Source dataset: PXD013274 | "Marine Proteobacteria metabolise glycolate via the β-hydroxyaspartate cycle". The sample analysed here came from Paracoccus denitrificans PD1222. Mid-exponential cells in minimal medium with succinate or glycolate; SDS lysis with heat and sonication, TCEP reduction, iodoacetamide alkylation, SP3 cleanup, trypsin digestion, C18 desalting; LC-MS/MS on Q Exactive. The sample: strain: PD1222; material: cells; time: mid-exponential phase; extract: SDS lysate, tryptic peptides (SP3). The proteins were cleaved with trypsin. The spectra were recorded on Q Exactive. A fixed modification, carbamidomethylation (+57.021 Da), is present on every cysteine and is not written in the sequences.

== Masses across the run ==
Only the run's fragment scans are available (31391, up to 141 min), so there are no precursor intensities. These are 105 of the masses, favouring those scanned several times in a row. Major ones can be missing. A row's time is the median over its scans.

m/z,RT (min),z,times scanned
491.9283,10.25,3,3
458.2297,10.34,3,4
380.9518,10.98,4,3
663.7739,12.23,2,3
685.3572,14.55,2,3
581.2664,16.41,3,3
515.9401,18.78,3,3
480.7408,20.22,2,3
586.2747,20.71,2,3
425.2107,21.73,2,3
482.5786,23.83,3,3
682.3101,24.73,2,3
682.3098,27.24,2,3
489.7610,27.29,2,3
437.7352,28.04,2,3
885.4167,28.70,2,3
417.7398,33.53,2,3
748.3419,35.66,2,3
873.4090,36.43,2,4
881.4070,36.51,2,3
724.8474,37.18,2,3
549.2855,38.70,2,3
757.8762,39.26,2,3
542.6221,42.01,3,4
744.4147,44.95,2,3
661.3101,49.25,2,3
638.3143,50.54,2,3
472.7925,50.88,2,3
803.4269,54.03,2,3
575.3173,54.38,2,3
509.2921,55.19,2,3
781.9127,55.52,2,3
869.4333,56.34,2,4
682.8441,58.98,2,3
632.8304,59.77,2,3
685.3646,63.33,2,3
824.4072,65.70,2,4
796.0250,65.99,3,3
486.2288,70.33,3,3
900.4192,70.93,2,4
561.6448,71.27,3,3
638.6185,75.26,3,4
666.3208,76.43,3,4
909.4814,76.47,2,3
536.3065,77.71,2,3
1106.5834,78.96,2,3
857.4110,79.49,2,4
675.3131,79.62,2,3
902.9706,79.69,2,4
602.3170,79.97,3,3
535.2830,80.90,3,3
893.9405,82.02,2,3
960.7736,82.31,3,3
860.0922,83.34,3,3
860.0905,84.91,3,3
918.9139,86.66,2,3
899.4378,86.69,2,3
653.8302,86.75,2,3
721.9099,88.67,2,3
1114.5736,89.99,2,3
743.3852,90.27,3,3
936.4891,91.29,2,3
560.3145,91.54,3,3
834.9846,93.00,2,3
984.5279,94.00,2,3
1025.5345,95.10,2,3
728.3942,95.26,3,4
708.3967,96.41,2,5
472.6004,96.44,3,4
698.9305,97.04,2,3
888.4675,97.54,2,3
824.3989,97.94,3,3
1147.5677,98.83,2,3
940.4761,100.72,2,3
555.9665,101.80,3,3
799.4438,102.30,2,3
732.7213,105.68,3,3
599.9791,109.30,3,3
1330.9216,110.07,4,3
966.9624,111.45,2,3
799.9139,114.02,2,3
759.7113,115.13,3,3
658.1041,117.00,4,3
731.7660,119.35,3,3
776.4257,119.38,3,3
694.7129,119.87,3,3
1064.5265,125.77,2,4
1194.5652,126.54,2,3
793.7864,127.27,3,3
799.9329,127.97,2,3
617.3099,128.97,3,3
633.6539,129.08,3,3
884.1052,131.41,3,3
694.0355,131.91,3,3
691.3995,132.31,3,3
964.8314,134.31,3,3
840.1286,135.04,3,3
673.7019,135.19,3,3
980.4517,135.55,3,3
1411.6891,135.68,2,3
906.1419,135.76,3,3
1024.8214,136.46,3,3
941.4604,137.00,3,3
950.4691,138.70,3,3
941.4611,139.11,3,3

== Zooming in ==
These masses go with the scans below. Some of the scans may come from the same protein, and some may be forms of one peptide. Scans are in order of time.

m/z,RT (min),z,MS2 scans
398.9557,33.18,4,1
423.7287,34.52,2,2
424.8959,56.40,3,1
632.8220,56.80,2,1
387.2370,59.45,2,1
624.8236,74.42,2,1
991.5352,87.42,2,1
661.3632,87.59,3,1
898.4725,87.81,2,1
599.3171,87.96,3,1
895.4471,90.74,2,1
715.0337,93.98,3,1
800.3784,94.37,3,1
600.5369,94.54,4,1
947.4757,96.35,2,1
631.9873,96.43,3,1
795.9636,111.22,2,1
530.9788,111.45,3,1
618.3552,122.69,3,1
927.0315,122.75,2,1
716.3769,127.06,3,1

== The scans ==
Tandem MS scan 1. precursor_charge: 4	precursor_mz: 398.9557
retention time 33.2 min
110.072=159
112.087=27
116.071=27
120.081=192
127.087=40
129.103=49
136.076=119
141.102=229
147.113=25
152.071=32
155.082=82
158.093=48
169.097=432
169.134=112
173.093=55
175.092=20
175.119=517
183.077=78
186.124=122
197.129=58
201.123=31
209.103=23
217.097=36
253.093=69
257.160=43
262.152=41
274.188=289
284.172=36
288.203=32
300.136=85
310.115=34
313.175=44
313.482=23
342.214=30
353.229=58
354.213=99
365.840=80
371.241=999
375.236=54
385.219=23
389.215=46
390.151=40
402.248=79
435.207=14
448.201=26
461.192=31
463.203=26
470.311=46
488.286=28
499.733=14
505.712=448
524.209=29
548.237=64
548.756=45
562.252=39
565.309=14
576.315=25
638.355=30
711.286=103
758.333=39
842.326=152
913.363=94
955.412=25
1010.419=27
Call: PAMYSAHHDIVPVR
Posterior probability: 0.99
From: Diaminopimelate decarboxylase (lysA, A1B3L8)
Ion assignments: [(110.072, "imm(H)"), (112.087, "imm(R-NH3)"), (136.076, "imm(Y)"), (141.102, "a2"), (158.093, "y1-NH3"), (169.097, "b2"), (169.134, "internal VP-CO"), (175.119, "y1"), (186.124, "y3^2"), (197.129, "internal VP"), (209.103, "internal AH"), (253.093, "internal HD"), (257.160, "y2-NH3"), (274.188, "y2"), (300.136, "b3"), (353.229, "y3-H2O"), (354.213, "y3-NH3"), (371.241, "y3"), (390.151, "internal HHD"), (435.207, "a4"), (448.201, "b8^2"), (461.192, "internal AHHD"), (463.203, "b4"), (470.311, "y4"), (505.712, "b9^2"), (562.252, "b10^2"), (758.333, "b7"), (1010.419, "b9")]

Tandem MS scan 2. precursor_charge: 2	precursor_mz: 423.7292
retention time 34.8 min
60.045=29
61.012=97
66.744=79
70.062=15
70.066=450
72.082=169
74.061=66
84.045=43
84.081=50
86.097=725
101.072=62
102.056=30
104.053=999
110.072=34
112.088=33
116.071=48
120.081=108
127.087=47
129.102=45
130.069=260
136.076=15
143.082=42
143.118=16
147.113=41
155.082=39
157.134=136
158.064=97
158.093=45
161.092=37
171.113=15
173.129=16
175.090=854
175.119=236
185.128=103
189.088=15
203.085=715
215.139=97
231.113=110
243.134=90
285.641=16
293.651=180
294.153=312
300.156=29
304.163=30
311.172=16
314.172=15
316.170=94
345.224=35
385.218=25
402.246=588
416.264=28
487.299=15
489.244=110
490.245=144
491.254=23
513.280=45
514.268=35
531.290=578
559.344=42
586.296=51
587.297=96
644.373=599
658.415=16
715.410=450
Call: MALEGGIR
Posterior probability: 0.99
From: Diaminopimelate decarboxylase (lysA, A1B3L8)
Ion assignments: [(84.045, "imm(E-H2O)"), (86.097, "imm(L/I)"), (102.056, "imm(E)"), (104.053, "imm(M)"), (112.088, "imm(R-NH3)"), (143.118, "internal GI-CO"), (157.134, "internal AL-CO"), (158.093, "y1-NH3"), (171.113, "internal GI"), (175.090, "a2"), (175.119, "y1"), (185.128, "internal AL"), (203.085, "b2"), (215.139, "internal LE-CO"), (243.134, "internal LE"), (300.156, "internal LEG"), (314.172, "internal ALE"), (316.170, "b3"), (345.224, "y3"), (385.218, "y4-NH3"), (402.246, "y4"), (513.280, "y5-H2O"), (531.290, "y5"), (644.373, "y6"), (715.410, "y7")]

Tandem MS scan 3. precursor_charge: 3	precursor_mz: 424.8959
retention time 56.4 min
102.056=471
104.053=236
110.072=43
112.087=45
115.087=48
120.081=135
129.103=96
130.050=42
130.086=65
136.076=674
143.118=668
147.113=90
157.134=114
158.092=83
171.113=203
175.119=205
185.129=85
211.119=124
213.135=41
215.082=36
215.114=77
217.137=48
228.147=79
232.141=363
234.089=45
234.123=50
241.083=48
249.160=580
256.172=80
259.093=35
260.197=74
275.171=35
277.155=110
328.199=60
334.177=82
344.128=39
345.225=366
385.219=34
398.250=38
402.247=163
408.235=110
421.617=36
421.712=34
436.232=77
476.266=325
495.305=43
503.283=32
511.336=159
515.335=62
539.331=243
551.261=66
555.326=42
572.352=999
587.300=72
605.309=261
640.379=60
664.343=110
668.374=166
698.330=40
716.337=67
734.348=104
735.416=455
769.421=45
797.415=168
Call: ARPTLEEMLGR
Posterior probability: 0.99
From: Diaminopimelate decarboxylase (lysA, A1B3L8)
Ion assignments: [(102.056, "imm(E)"), (104.053, "imm(M)"), (112.087, "imm(R-NH3)"), (158.092, "y1-NH3"), (175.119, "y1"), (211.119, "b2-NH3"), (215.114, "y2-NH3"), (228.147, "b2"), (232.141, "y2"), (328.199, "y3-NH3"), (345.225, "y3"), (408.235, "b4-H2O"), (476.266, "y4"), (511.336, "a5"), (539.331, "b5"), (587.300, "y5-H2O"), (605.309, "y5"), (640.379, "a6"), (668.374, "b6"), (716.337, "y6-H2O"), (734.348, "y6"), (769.421, "a7"), (797.415, "b7")]
Likely co-fragmented peptide: IYGLGGLR, charge 2, m/z 424.75; its peaks: b2 277.155, b3 334.177, y4 402.247, y6 572.352, y7 735.416

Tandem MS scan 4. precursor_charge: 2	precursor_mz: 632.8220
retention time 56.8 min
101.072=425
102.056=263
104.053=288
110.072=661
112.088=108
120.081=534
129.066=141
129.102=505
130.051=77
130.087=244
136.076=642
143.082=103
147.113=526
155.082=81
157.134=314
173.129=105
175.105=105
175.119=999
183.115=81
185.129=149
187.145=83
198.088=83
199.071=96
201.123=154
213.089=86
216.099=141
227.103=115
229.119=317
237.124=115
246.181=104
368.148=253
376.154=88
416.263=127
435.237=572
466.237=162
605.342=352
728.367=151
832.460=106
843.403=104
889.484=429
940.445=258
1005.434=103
Call: LDM[+15.9949]GGGLGIPYR
Posterior probability: 0.99
From: Diaminopimelate decarboxylase (lysA, A1B3L8)
Ion assignments: [(104.053, "imm(M)"), (112.088, "imm(R-NH3)"), (136.076, "imm(Y)"), (175.119, "y1"), (201.123, "a2"), (229.119, "b2"), (376.154, "b3"), (435.237, "y3"), (605.342, "y5"), (832.460, "y8"), (889.484, "y9")]

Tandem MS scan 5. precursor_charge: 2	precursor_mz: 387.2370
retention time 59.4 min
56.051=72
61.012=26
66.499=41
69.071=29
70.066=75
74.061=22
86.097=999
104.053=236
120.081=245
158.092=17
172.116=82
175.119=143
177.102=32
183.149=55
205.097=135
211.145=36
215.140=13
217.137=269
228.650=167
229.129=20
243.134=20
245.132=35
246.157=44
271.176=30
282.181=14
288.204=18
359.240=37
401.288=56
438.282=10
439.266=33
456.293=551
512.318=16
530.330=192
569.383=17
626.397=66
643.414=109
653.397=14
Call: FGIPIAR
Posterior probability: 0.99
From: Diaminopimelate decarboxylase (lysA, A1B3L8)
Ion assignments: [(70.066, "imm(P)"), (86.097, "imm(L/I)"), (120.081, "imm(F)"), (158.092, "y1-NH3"), (175.119, "y1"), (177.102, "a2"), (183.149, "internal IP-CO"), (205.097, "b2"), (211.145, "internal IP"), (228.650, "y4^2"), (229.129, "y2-NH3"), (246.157, "y2"), (282.181, "internal PIA"), (359.240, "y3"), (438.282, "y4-H2O"), (439.266, "y4-NH3"), (456.293, "y4"), (569.383, "y5"), (626.397, "y6")]

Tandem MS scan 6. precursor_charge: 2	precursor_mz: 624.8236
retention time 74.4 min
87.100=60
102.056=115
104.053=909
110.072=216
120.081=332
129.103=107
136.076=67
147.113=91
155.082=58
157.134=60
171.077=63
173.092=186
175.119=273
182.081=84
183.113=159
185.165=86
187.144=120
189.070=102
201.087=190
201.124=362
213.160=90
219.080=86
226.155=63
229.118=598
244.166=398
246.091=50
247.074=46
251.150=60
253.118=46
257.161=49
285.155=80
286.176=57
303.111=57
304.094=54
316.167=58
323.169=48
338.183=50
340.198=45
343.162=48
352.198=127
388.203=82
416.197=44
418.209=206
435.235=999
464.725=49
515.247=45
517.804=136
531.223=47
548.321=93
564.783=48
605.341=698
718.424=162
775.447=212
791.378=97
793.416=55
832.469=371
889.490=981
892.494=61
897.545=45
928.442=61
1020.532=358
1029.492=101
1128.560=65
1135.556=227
Against scan 4, this peptide measures about 16.00 Da lighter. Recurring here: that scan's b2, y1, y3, y5, y8 and y9.
Call: LDMGGGLGIPYR
Posterior probability: 0.99
From: Diaminopimelate decarboxylase (lysA, A1B3L8)
Ion assignments: [(104.053, "imm(M)"), (136.076, "imm(Y)"), (175.119, "y1"), (189.070, "internal MG"), (201.124, "a2"), (219.080, "internal DM-CO"), (229.118, "b2"), (246.091, "internal MGG"), (247.074, "internal DM"), (285.155, "internal GGGL"), (303.111, "internal MGGG"), (304.094, "internal DMG"), (338.183, "y2"), (418.209, "y3-NH3"), (435.235, "y3"), (531.223, "b6"), (548.321, "y4"), (605.341, "y5"), (718.424, "y6"), (775.447, "y7"), (832.469, "y8"), (889.490, "y9"), (1020.532, "y10"), (1135.556, "y11")]

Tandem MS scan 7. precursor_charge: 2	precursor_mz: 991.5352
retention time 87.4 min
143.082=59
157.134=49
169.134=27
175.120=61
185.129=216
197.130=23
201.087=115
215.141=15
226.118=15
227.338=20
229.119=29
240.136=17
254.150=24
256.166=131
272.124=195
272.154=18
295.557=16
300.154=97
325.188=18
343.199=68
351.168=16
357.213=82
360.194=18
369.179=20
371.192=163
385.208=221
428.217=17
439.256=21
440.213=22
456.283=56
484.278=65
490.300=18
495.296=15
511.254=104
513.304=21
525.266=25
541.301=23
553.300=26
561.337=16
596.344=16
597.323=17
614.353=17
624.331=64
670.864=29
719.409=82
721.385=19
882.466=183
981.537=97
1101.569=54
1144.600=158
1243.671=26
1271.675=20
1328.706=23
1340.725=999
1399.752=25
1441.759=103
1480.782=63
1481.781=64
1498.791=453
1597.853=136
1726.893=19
Call: IAAEVGTPVYVYSAATLTR
Posterior probability: 0.99
From: Diaminopimelate decarboxylase (lysA, A1B3L8)
Ion assignments: [(143.082, "internal AA"), (157.134, "a2"), (169.134, "internal PV-CO"), (175.120, "y1"), (185.129, "b2"), (197.130, "internal PV"), (201.087, "internal AE"), (215.141, "internal TL"), (229.119, "internal EV"), (256.166, "b3"), (272.124, "internal AAE"), (300.154, "internal AEV"), (357.213, "a4"), (360.194, "internal PVY"), (371.192, "internal AAEV"), (385.208, "b4"), (456.283, "a5"), (484.278, "b5"), (490.300, "y4"), (513.304, "a6"), (541.301, "b6"), (561.337, "y5"), (624.331, "b7-H2O"), (670.864, "y12^2"), (719.409, "y7"), (721.385, "y13^2"), (882.466, "y8"), (981.537, "y9"), (1144.600, "y10"), (1243.671, "y11"), (1340.725, "y12"), (1441.759, "y13"), (1480.782, "y14-H2O"), (1481.781, "y14-NH3"), (1498.791, "y14"), (1597.853, "y15"), (1726.893, "y16")]

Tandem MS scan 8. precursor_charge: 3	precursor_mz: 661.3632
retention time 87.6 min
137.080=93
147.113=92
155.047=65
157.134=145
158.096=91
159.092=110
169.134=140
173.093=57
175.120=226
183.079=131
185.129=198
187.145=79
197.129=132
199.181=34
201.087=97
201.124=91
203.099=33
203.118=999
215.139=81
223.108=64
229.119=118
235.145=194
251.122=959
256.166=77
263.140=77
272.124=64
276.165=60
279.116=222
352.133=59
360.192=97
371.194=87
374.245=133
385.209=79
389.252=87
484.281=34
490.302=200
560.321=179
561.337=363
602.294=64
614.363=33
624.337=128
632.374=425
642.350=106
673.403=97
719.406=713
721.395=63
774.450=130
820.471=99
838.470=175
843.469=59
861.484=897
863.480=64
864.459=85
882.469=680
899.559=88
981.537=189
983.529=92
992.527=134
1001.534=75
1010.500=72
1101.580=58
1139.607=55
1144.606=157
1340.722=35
Same neutral mass as scan 7, at another charge and at about the same time. The peaks in common include scan 7's y4, y5, y7, y8, y9, y10, y12 and y13^2.
Call: IAAEVGTPVYVYSAATLTR
Posterior probability: 0.90
From: Diaminopimelate decarboxylase (lysA, A1B3L8)
Ion assignments: [(157.134, "a2"), (169.134, "internal PV-CO"), (173.093, "internal AT"), (175.120, "y1"), (183.079, "internal AE-H2O"), (185.129, "b2"), (187.145, "internal TL-CO"), (197.129, "internal PV"), (201.087, "internal AE"), (201.124, "internal EV-CO"), (215.139, "internal TL"), (229.119, "internal EV"), (235.145, "internal VY-CO"), (256.166, "b3"), (263.140, "internal VY"), (272.124, "internal AAE"), (276.165, "y2"), (360.192, "internal PVY"), (371.194, "internal AAEV"), (385.209, "b4"), (389.252, "y3"), (484.281, "b5"), (490.302, "y4"), (561.337, "y5"), (614.363, "y6-H2O"), (624.337, "b7-H2O"), (632.374, "y6"), (642.350, "b7"), (719.406, "y7"), (721.395, "y13^2"), (838.470, "b9"), (864.459, "y8-H2O"), (882.469, "y8"), (981.537, "y9"), (983.529, "b10-H2O"), (1001.534, "b10"), (1144.606, "y10"), (1340.722, "y12")]

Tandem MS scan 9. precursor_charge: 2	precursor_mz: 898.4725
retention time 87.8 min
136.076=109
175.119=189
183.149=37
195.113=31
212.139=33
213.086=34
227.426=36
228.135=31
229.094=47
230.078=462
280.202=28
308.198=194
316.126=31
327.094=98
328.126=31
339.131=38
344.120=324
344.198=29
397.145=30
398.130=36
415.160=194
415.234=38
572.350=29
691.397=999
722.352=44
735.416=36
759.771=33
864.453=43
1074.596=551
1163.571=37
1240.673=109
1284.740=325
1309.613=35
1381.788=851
Call: DNNAPPLPIEYGQVIR
Posterior probability: 0.99
From: Diaminopimelate decarboxylase (lysA, A1B3L8)
Ion assignments: [(136.076, "imm(Y)"), (175.119, "y1"), (195.113, "internal PP"), (228.135, "internal QV"), (229.094, "internal NN"), (230.078, "b2"), (308.198, "internal PPL"), (316.126, "a3"), (327.094, "b3-NH3"), (344.120, "b3"), (397.145, "b4-H2O"), (398.130, "b4-NH3"), (415.160, "b4"), (572.350, "y5"), (691.397, "y12^2"), (722.352, "b7"), (735.416, "y6"), (864.453, "y7"), (1074.596, "y9"), (1284.740, "y11"), (1381.788, "y12")]

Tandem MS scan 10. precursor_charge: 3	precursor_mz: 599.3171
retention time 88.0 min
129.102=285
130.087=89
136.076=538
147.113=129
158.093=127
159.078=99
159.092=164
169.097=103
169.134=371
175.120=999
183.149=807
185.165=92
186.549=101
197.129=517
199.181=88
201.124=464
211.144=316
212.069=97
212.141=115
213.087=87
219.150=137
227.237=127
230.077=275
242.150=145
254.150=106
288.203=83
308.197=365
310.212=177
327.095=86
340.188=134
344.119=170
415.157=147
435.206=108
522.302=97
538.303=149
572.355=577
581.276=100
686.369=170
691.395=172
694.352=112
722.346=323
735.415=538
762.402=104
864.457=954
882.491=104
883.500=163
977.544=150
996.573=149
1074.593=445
Same neutral mass as scan 9, in a different charge state and at about the same time. Shared peaks include scan 9's b4, b7, y1, y5, y6, y7, y9 and y12^2.
Call: DNNAPPLPIEYGQVIR
Posterior probability: 0.99
From: Diaminopimelate decarboxylase (lysA, A1B3L8)
Ion assignments: [(136.076, "imm(Y)"), (158.093, "y1-NH3"), (169.097, "internal AP"), (175.120, "y1"), (183.149, "internal PL-CO"), (211.144, "internal PL"), (212.069, "b2-H2O"), (230.077, "b2"), (288.203, "y2"), (308.197, "internal PPL"), (327.095, "b3-NH3"), (340.188, "internal PIE"), (344.119, "b3"), (415.157, "b4"), (572.355, "y5"), (691.395, "y12^2"), (694.352, "a7"), (722.346, "b7"), (735.415, "y6"), (864.457, "y7"), (977.544, "y8"), (1074.593, "y9")]

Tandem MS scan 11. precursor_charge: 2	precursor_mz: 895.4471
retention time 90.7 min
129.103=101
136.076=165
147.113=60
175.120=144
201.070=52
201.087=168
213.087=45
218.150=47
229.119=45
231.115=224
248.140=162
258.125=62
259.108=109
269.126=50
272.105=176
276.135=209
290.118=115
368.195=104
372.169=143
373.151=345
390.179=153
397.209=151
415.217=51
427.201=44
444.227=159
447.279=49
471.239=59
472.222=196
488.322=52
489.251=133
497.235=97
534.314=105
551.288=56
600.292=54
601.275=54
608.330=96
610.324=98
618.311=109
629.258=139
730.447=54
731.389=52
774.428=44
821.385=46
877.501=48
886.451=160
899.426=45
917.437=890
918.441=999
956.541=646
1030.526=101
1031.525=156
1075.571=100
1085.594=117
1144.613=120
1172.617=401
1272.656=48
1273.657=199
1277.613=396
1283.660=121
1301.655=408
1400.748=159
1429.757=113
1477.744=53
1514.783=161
Call: QFNVESEPELELLSR
Posterior probability: 0.90
From: Diaminopimelate decarboxylase (lysA, A1B3L8)
Ion assignments: [(175.120, "y1"), (248.140, "a2"), (258.125, "b2-H2O"), (259.108, "b2-NH3"), (276.135, "b2"), (372.169, "b3-H2O"), (373.151, "b3-NH3"), (390.179, "b3"), (471.239, "b4-H2O"), (472.222, "b4-NH3"), (488.322, "y4"), (489.251, "b4"), (730.447, "y6"), (886.451, "precursor-H2O^2"), (956.541, "y8"), (1085.594, "y9"), (1172.617, "y10"), (1283.660, "y11-H2O"), (1301.655, "y11"), (1400.748, "y12"), (1514.783, "y13")]

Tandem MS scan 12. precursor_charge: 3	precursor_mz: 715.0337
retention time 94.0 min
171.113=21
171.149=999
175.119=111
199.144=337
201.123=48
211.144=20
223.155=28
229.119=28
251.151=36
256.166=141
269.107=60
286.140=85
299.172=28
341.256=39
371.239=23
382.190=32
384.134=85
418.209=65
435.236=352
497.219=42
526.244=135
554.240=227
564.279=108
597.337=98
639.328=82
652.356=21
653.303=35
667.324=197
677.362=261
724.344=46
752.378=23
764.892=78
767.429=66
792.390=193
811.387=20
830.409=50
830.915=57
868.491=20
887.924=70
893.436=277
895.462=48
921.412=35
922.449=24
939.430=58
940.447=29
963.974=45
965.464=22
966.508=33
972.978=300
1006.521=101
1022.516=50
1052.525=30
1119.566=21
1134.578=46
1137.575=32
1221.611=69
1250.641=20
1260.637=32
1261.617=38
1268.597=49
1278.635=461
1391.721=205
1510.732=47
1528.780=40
Call: VVGIDMHIGSQLTDLEPYR
Posterior probability: 0.99
From: Diaminopimelate decarboxylase (lysA, A1B3L8)
Ion assignments: [(171.113, "internal GI"), (171.149, "a2"), (175.119, "y1"), (199.144, "b2"), (201.123, "internal ID-CO"), (223.155, "internal HI-CO"), (229.119, "internal ID"), (251.151, "internal HI"), (256.166, "b3"), (269.107, "internal MH"), (286.140, "internal GID"), (382.190, "internal MHI"), (384.134, "internal DMH"), (418.209, "y3-NH3"), (435.236, "y3"), (497.219, "internal IDMH"), (564.279, "y4"), (677.362, "y5"), (752.378, "b7"), (764.892, "y13^2"), (792.390, "y6"), (830.409, "y14^2"), (830.915, "y14^2 isotope"), (887.924, "y15^2"), (893.436, "y7"), (963.974, "y17-H2O^2"), (972.978, "y17^2"), (1006.521, "y8"), (1022.516, "y18^2"), (1119.566, "b11-H2O"), (1134.578, "y9"), (1137.575, "b11"), (1221.611, "y10"), (1261.617, "y11-NH3"), (1278.635, "y11"), (1391.721, "y12"), (1528.780, "y13")]

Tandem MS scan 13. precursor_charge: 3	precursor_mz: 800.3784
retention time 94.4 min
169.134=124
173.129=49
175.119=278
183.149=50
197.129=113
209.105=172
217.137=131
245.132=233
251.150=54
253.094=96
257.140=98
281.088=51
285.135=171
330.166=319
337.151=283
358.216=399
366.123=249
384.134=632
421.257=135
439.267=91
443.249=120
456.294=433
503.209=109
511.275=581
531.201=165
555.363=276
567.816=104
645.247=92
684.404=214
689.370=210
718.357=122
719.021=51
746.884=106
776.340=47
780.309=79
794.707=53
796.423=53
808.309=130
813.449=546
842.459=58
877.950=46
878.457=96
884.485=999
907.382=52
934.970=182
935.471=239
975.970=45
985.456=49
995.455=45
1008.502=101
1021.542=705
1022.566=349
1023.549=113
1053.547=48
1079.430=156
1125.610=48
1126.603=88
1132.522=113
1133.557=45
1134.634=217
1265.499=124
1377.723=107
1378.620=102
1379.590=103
Call: MDHFNYVDGWLHAEEVPLAR
Posterior probability: 0.99
From: Diaminopimelate decarboxylase (lysA, A1B3L8)
Ion assignments: [(169.134, "internal VP-CO"), (175.119, "y1"), (197.129, "internal VP"), (209.105, "internal HA"), (251.150, "internal LH"), (253.094, "internal DH"), (257.140, "internal HF-CO"), (285.135, "internal HF"), (366.123, "b3-H2O"), (384.134, "b3"), (439.267, "y4-NH3"), (456.294, "y4"), (503.209, "a4"), (511.275, "y9^2"), (531.201, "b4"), (555.363, "y5"), (567.816, "y10^2"), (645.247, "b5"), (684.404, "y6"), (689.370, "y12^2"), (718.357, "y18^3"), (746.884, "y13^2"), (780.309, "a6"), (794.707, "precursor-NH3^3"), (796.423, "y14^2"), (808.309, "b6"), (813.449, "y7"), (877.950, "y15^2"), (878.457, "y15^2 isotope"), (884.485, "y8"), (907.382, "b7"), (934.970, "y16^2"), (935.471, "y16^2 isotope"), (1008.502, "y17^2"), (1021.542, "y9"), (1079.430, "b9"), (1134.634, "y10"), (1265.499, "b10"), (1377.723, "y12")]

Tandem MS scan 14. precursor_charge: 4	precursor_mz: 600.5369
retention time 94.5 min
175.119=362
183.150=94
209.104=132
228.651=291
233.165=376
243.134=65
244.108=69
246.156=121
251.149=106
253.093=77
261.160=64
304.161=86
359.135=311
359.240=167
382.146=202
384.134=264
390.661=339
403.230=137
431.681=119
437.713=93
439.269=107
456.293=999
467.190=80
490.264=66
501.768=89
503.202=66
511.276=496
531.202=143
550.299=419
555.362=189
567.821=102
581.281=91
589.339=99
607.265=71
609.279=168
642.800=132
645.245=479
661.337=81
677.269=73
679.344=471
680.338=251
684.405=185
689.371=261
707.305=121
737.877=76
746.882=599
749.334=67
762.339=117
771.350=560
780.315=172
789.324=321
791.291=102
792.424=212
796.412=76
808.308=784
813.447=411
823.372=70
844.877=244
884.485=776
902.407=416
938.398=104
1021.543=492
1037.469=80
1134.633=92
Same neutral mass as scan 13, at another charge and at about the same time. Recurring here: that scan's y8, y9, y9^2, y10, y10^2, y12^2, y13^2 and y14^2.
Call: MDHFNYVDGWLHAEEVPLAR
Posterior probability: 0.99
From: Diaminopimelate decarboxylase (lysA, A1B3L8)
Ion assignments: [(175.119, "y1"), (209.104, "internal HA"), (228.651, "y4^2"), (244.108, "internal GW"), (246.156, "y2"), (251.149, "internal LH"), (253.093, "internal DH"), (359.135, "internal DGW"), (359.240, "y3"), (384.134, "b3"), (439.269, "y4-NH3"), (456.293, "y4"), (467.190, "internal HAEE"), (511.276, "y9^2"), (531.202, "b4"), (555.362, "y5"), (567.821, "y10^2"), (645.245, "b5"), (684.405, "y6"), (689.371, "y12^2"), (737.877, "y13-H2O^2"), (746.882, "y13^2"), (780.315, "a6"), (796.412, "y14^2"), (808.308, "b6"), (813.447, "y7"), (884.485, "y8"), (1021.543, "y9"), (1134.633, "y10")]

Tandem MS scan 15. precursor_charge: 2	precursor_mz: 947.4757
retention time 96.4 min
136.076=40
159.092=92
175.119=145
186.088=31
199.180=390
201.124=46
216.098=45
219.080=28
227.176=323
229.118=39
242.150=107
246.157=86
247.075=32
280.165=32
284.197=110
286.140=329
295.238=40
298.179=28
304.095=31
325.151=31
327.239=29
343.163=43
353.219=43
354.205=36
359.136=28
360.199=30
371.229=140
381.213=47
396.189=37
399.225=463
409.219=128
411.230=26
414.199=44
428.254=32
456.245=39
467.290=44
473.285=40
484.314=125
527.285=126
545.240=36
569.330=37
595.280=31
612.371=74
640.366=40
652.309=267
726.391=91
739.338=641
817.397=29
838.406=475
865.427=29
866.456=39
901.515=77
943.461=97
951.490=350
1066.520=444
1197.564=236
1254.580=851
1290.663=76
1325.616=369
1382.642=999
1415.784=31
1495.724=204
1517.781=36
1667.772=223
Call: LLGDLGAGMDIVSGGEYAR
Posterior probability: 0.99
From: Diaminopimelate decarboxylase (lysA, A1B3L8)
Ion assignments: [(136.076, "imm(Y)"), (175.119, "y1"), (186.088, "internal GAG"), (199.180, "a2"), (201.124, "internal DL-CO"), (219.080, "internal MD-CO"), (227.176, "b2"), (229.118, "internal DL"), (242.150, "internal LGA"), (246.157, "y2"), (247.075, "internal MD"), (284.197, "b3"), (286.140, "internal LGD"), (304.095, "internal GMD"), (343.163, "internal GDLG"), (371.229, "a4"), (381.213, "b4-H2O"), (399.225, "b4"), (409.219, "y3"), (569.330, "b6"), (595.280, "y5"), (612.371, "a7"), (640.366, "b7"), (652.309, "y6"), (739.338, "y7"), (838.406, "y8"), (943.461, "b10"), (951.490, "y9"), (1066.520, "y10"), (1197.564, "y11"), (1254.580, "y12"), (1325.616, "y13"), (1382.642, "y14"), (1495.724, "y15"), (1667.772, "y17")]

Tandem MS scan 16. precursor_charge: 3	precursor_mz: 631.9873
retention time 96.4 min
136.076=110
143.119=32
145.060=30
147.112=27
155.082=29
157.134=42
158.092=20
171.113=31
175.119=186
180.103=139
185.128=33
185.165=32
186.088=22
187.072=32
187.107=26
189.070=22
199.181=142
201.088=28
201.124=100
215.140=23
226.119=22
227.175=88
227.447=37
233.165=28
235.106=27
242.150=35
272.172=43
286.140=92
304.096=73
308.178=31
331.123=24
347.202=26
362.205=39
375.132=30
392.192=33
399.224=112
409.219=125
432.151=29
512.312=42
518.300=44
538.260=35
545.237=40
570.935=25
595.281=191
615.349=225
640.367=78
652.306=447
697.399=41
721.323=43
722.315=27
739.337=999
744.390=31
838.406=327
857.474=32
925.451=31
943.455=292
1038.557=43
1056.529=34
The same neutral mass as scan 15, in a different charge state and at about the same time. Shared peaks include scan 15's b7, b10, y1, y3, y5, y6, y7 and y8.
Call: LLGDLGAGMDIVSGGEYAR
Posterior probability: 0.99
From: Diaminopimelate decarboxylase (lysA, A1B3L8)
Ion assignments: [(136.076, "imm(Y)"), (143.119, "internal LG-CO"), (145.060, "internal SG"), (158.092, "y1-NH3"), (171.113, "internal LG"), (175.119, "y1"), (186.088, "internal GAG"), (187.072, "internal GE"), (187.107, "internal VS"), (189.070, "internal GM"), (199.181, "a2"), (227.175, "b2"), (235.106, "internal YA"), (242.150, "internal LGA"), (286.140, "internal LGD"), (304.096, "internal GMD"), (331.123, "internal SGGE"), (375.132, "internal AGMD"), (392.192, "y3-NH3"), (399.224, "b4"), (409.219, "y3"), (512.312, "b5"), (538.260, "y4"), (595.281, "y5"), (640.367, "b7"), (652.306, "y6"), (721.323, "y7-H2O"), (722.315, "y7-NH3"), (739.337, "y7"), (838.406, "y8"), (925.451, "b10-H2O"), (943.455, "b10")]

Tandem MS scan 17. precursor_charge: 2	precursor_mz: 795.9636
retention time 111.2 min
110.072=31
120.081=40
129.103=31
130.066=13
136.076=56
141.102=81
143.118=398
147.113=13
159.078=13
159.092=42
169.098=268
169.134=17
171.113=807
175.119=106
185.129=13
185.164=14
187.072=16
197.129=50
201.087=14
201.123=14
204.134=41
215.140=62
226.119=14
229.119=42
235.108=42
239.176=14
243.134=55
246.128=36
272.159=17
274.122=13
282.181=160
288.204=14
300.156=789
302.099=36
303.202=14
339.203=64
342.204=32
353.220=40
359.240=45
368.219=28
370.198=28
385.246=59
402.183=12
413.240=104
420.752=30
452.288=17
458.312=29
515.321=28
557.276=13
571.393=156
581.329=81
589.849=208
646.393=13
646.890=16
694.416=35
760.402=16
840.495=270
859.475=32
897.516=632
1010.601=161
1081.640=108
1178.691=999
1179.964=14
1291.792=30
Call: AVELPALGPGDLVALR
Posterior probability: 0.99
From: Diaminopimelate decarboxylase (lysA, A1B3L8)
Ion assignments: [(141.102, "internal PA-CO"), (143.118, "a2"), (169.098, "internal PA"), (171.113, "b2"), (175.119, "y1"), (185.129, "internal AL"), (201.123, "internal VE-CO"), (215.140, "internal EL-CO"), (229.119, "internal VE"), (243.134, "internal EL"), (272.159, "a3"), (282.181, "internal LPA"), (288.204, "y2"), (300.156, "b3"), (339.203, "internal PALG"), (342.204, "internal VEL"), (359.240, "y3"), (385.246, "a4"), (413.240, "b4"), (420.752, "y8^2"), (458.312, "y4"), (571.393, "y5"), (581.329, "b6"), (589.849, "y12^2"), (646.393, "y13^2"), (646.890, "y13^2 isotope"), (694.416, "b7"), (840.495, "y8"), (897.516, "y9"), (1010.601, "y10"), (1081.640, "y11"), (1178.691, "y12")]

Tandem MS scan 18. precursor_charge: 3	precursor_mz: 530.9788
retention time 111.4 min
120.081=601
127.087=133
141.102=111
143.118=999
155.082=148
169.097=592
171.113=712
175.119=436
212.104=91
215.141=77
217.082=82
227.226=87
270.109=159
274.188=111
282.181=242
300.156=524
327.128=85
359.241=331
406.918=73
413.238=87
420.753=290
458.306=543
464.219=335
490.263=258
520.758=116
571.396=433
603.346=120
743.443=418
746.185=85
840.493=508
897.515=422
The same neutral mass as scan 17, at another charge and at about the same time. Shared peaks include that scan's b4, y1, y3, y4, y5, y8, y8^2 and y9.
Call: AVELPALGPGDLVALR
Posterior probability: 0.99
From: Diaminopimelate decarboxylase (lysA, A1B3L8)
Ion assignments: [(127.087, "internal GP-CO"), (141.102, "internal PA-CO"), (143.118, "a2"), (155.082, "internal GP"), (169.097, "internal PA"), (171.113, "b2"), (175.119, "y1"), (212.104, "internal GPG"), (270.109, "internal PGD"), (282.181, "internal LPA"), (300.156, "b3"), (327.128, "internal GPGD"), (359.241, "y3"), (413.238, "b4"), (420.753, "y8^2"), (458.306, "y4"), (571.396, "y5"), (743.443, "y7"), (840.493, "y8"), (897.515, "y9")]

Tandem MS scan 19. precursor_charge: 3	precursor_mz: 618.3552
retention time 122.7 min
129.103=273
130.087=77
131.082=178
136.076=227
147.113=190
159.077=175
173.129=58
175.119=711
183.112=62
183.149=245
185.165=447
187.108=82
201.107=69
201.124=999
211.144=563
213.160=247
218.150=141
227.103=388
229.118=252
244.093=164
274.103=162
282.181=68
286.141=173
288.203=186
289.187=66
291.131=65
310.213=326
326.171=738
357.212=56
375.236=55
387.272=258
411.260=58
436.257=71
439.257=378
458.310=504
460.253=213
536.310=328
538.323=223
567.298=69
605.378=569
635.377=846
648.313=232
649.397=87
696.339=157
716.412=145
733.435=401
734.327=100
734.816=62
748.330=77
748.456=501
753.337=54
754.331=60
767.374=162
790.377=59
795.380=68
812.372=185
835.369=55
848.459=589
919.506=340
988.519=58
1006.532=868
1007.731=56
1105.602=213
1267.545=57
Call: PLVPEVLVSADQFAVIR
Posterior probability: 0.99
From: Diaminopimelate decarboxylase (lysA, A1B3L8)
Ion assignments: [(131.082, "internal SA-CO"), (159.077, "internal SA"), (175.119, "y1"), (183.149, "a2"), (185.165, "internal LV-CO"), (187.108, "internal VS"), (201.124, "internal EV-CO"), (211.144, "b2"), (213.160, "internal LV"), (227.103, "internal PE"), (229.118, "internal EV"), (244.093, "internal DQ"), (274.103, "internal SAD"), (288.203, "y2"), (310.213, "b3"), (326.171, "internal VPE"), (387.272, "y3"), (439.257, "internal LVPE"), (458.310, "y4"), (460.253, "y8^2"), (536.310, "b5"), (538.323, "internal PEVLV"), (605.378, "y5"), (635.377, "b6"), (716.412, "y6-NH3"), (733.435, "y6"), (748.456, "b7"), (848.459, "y7"), (919.506, "y8"), (988.519, "y9-H2O"), (1006.532, "y9"), (1105.602, "y10")]

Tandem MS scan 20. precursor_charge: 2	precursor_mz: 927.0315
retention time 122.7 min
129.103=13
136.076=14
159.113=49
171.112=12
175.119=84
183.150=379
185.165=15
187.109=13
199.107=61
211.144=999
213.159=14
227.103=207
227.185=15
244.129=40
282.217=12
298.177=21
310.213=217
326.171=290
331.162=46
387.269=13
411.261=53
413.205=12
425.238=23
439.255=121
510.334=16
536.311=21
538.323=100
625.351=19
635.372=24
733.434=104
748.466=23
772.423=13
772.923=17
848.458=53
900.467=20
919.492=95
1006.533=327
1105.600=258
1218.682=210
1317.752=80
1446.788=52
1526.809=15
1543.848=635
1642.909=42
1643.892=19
Same neutral mass as scan 19, at another charge and at about the same time. The peaks in common include that scan's b7, y1, y3, y6, y7, y8, y9 and y10.
Call: PLVPEVLVSADQFAVIR
Posterior probability: 0.99
From: Diaminopimelate decarboxylase (lysA, A1B3L8)
Ion assignments: [(159.113, "internal VS-CO"), (171.112, "internal AV"), (175.119, "y1"), (183.150, "a2"), (185.165, "internal LV-CO"), (187.109, "internal VS"), (199.107, "internal PE-CO"), (211.144, "b2"), (213.159, "internal LV"), (227.103, "internal PE"), (282.217, "a3"), (310.213, "b3"), (326.171, "internal VPE"), (387.269, "y3"), (425.238, "internal VPEV"), (439.255, "internal LVPE"), (536.311, "b5"), (538.323, "internal PEVLV"), (625.351, "internal PEVLVS"), (635.372, "b6"), (733.434, "y6"), (748.466, "b7"), (772.423, "y14^2"), (772.923, "y14^2 isotope"), (848.458, "y7"), (919.492, "y8"), (1006.533, "y9"), (1105.600, "y10"), (1218.682, "y11"), (1317.752, "y12"), (1446.788, "y13"), (1526.809, "y14-NH3"), (1543.848, "y14"), (1642.909, "y15")]

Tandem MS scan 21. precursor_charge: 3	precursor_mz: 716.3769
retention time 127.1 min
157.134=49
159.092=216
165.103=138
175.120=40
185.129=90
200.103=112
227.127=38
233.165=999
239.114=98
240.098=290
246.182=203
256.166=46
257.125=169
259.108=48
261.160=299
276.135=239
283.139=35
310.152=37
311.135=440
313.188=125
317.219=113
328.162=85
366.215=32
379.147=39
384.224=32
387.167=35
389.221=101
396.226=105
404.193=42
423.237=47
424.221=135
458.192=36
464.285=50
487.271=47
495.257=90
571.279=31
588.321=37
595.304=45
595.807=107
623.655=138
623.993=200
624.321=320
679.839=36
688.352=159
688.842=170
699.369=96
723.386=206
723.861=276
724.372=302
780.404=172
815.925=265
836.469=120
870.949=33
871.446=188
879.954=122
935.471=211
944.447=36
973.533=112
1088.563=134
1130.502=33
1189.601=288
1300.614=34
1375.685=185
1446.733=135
Call: LFQQALAWTDHLVCFAVK
Posterior probability: 0.99
From: Diaminopimelate decarboxylase (lysA, A1B3L8)
Ion assignments: [(157.134, "internal AL-CO"), (159.092, "imm(W)"), (185.129, "internal AL"), (200.103, "internal QA"), (233.165, "a2"), (246.182, "y2"), (256.166, "internal ALA"), (257.125, "internal QQ"), (261.160, "b2"), (276.135, "internal FQ"), (313.188, "internal QAL"), (317.219, "y3"), (328.162, "internal QQA"), (379.147, "internal CFA"), (384.224, "internal QALA"), (389.221, "b3"), (404.193, "internal FQQ"), (464.285, "y4"), (487.271, "y8^2"), (571.279, "b5-NH3"), (588.321, "b5"), (595.304, "y10^2"), (624.321, "y5"), (679.839, "y11-NH3^2"), (688.352, "y11^2"), (723.386, "y6"), (723.861, "y12^2"), (780.404, "y13^2"), (815.925, "y14^2"), (836.469, "y7"), (870.949, "y15-H2O^2"), (871.446, "y15-NH3^2"), (879.954, "y15^2"), (935.471, "y16-NH3^2"), (973.533, "y8"), (1088.563, "y9"), (1189.601, "y10"), (1375.685, "y11"), (1446.733, "y12")]

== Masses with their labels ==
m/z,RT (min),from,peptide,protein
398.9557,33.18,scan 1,PAMYSAHHDIVPVR,lysA
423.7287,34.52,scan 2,MALEGGIR,lysA
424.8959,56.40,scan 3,ARPTLEEMLGR,lysA
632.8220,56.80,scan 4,LDM[+15.9949]GGGLGIPYR,lysA
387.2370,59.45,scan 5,FGIPIAR,lysA
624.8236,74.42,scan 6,LDMGGGLGIPYR,lysA
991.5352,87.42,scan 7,IAAEVGTPVYVYSAATLTR,lysA
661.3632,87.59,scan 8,IAAEVGTPVYVYSAATLTR,lysA
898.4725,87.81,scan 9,DNNAPPLPIEYGQVIR,lysA
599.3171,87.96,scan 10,DNNAPPLPIEYGQVIR,lysA
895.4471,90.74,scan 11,QFNVESEPELELLSR,lysA
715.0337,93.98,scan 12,VVGIDMHIGSQLTDLEPYR,lysA
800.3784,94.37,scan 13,MDHFNYVDGWLHAEEVPLAR,lysA
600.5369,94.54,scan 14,MDHFNYVDGWLHAEEVPLAR,lysA
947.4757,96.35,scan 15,LLGDLGAGMDIVSGGEYAR,lysA
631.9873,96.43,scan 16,LLGDLGAGMDIVSGGEYAR,lysA
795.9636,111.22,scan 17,AVELPALGPGDLVALR,lysA
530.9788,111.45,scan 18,AVELPALGPGDLVALR,lysA
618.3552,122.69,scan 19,PLVPEVLVSADQFAVIR,lysA
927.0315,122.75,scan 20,PLVPEVLVSADQFAVIR,lysA
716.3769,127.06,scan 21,LFQQALAWTDHLVCFAVK,lysA

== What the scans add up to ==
- Scans 1, 2, 3, 4, 5, 6, 7, 8, 9, 10, 11, 12, 13, 14, 15, 16, 17, 18, 19, 20 and 21: 14 peptides of Diaminopimelate decarboxylase (lysA, A1B3L8). These scans cover residues 1-39, 43-60, 70-88, 113-135, 171-177, 193-211, 234-245, 247-262, 315-328, 355-370 and 387-414 of its 421 residues.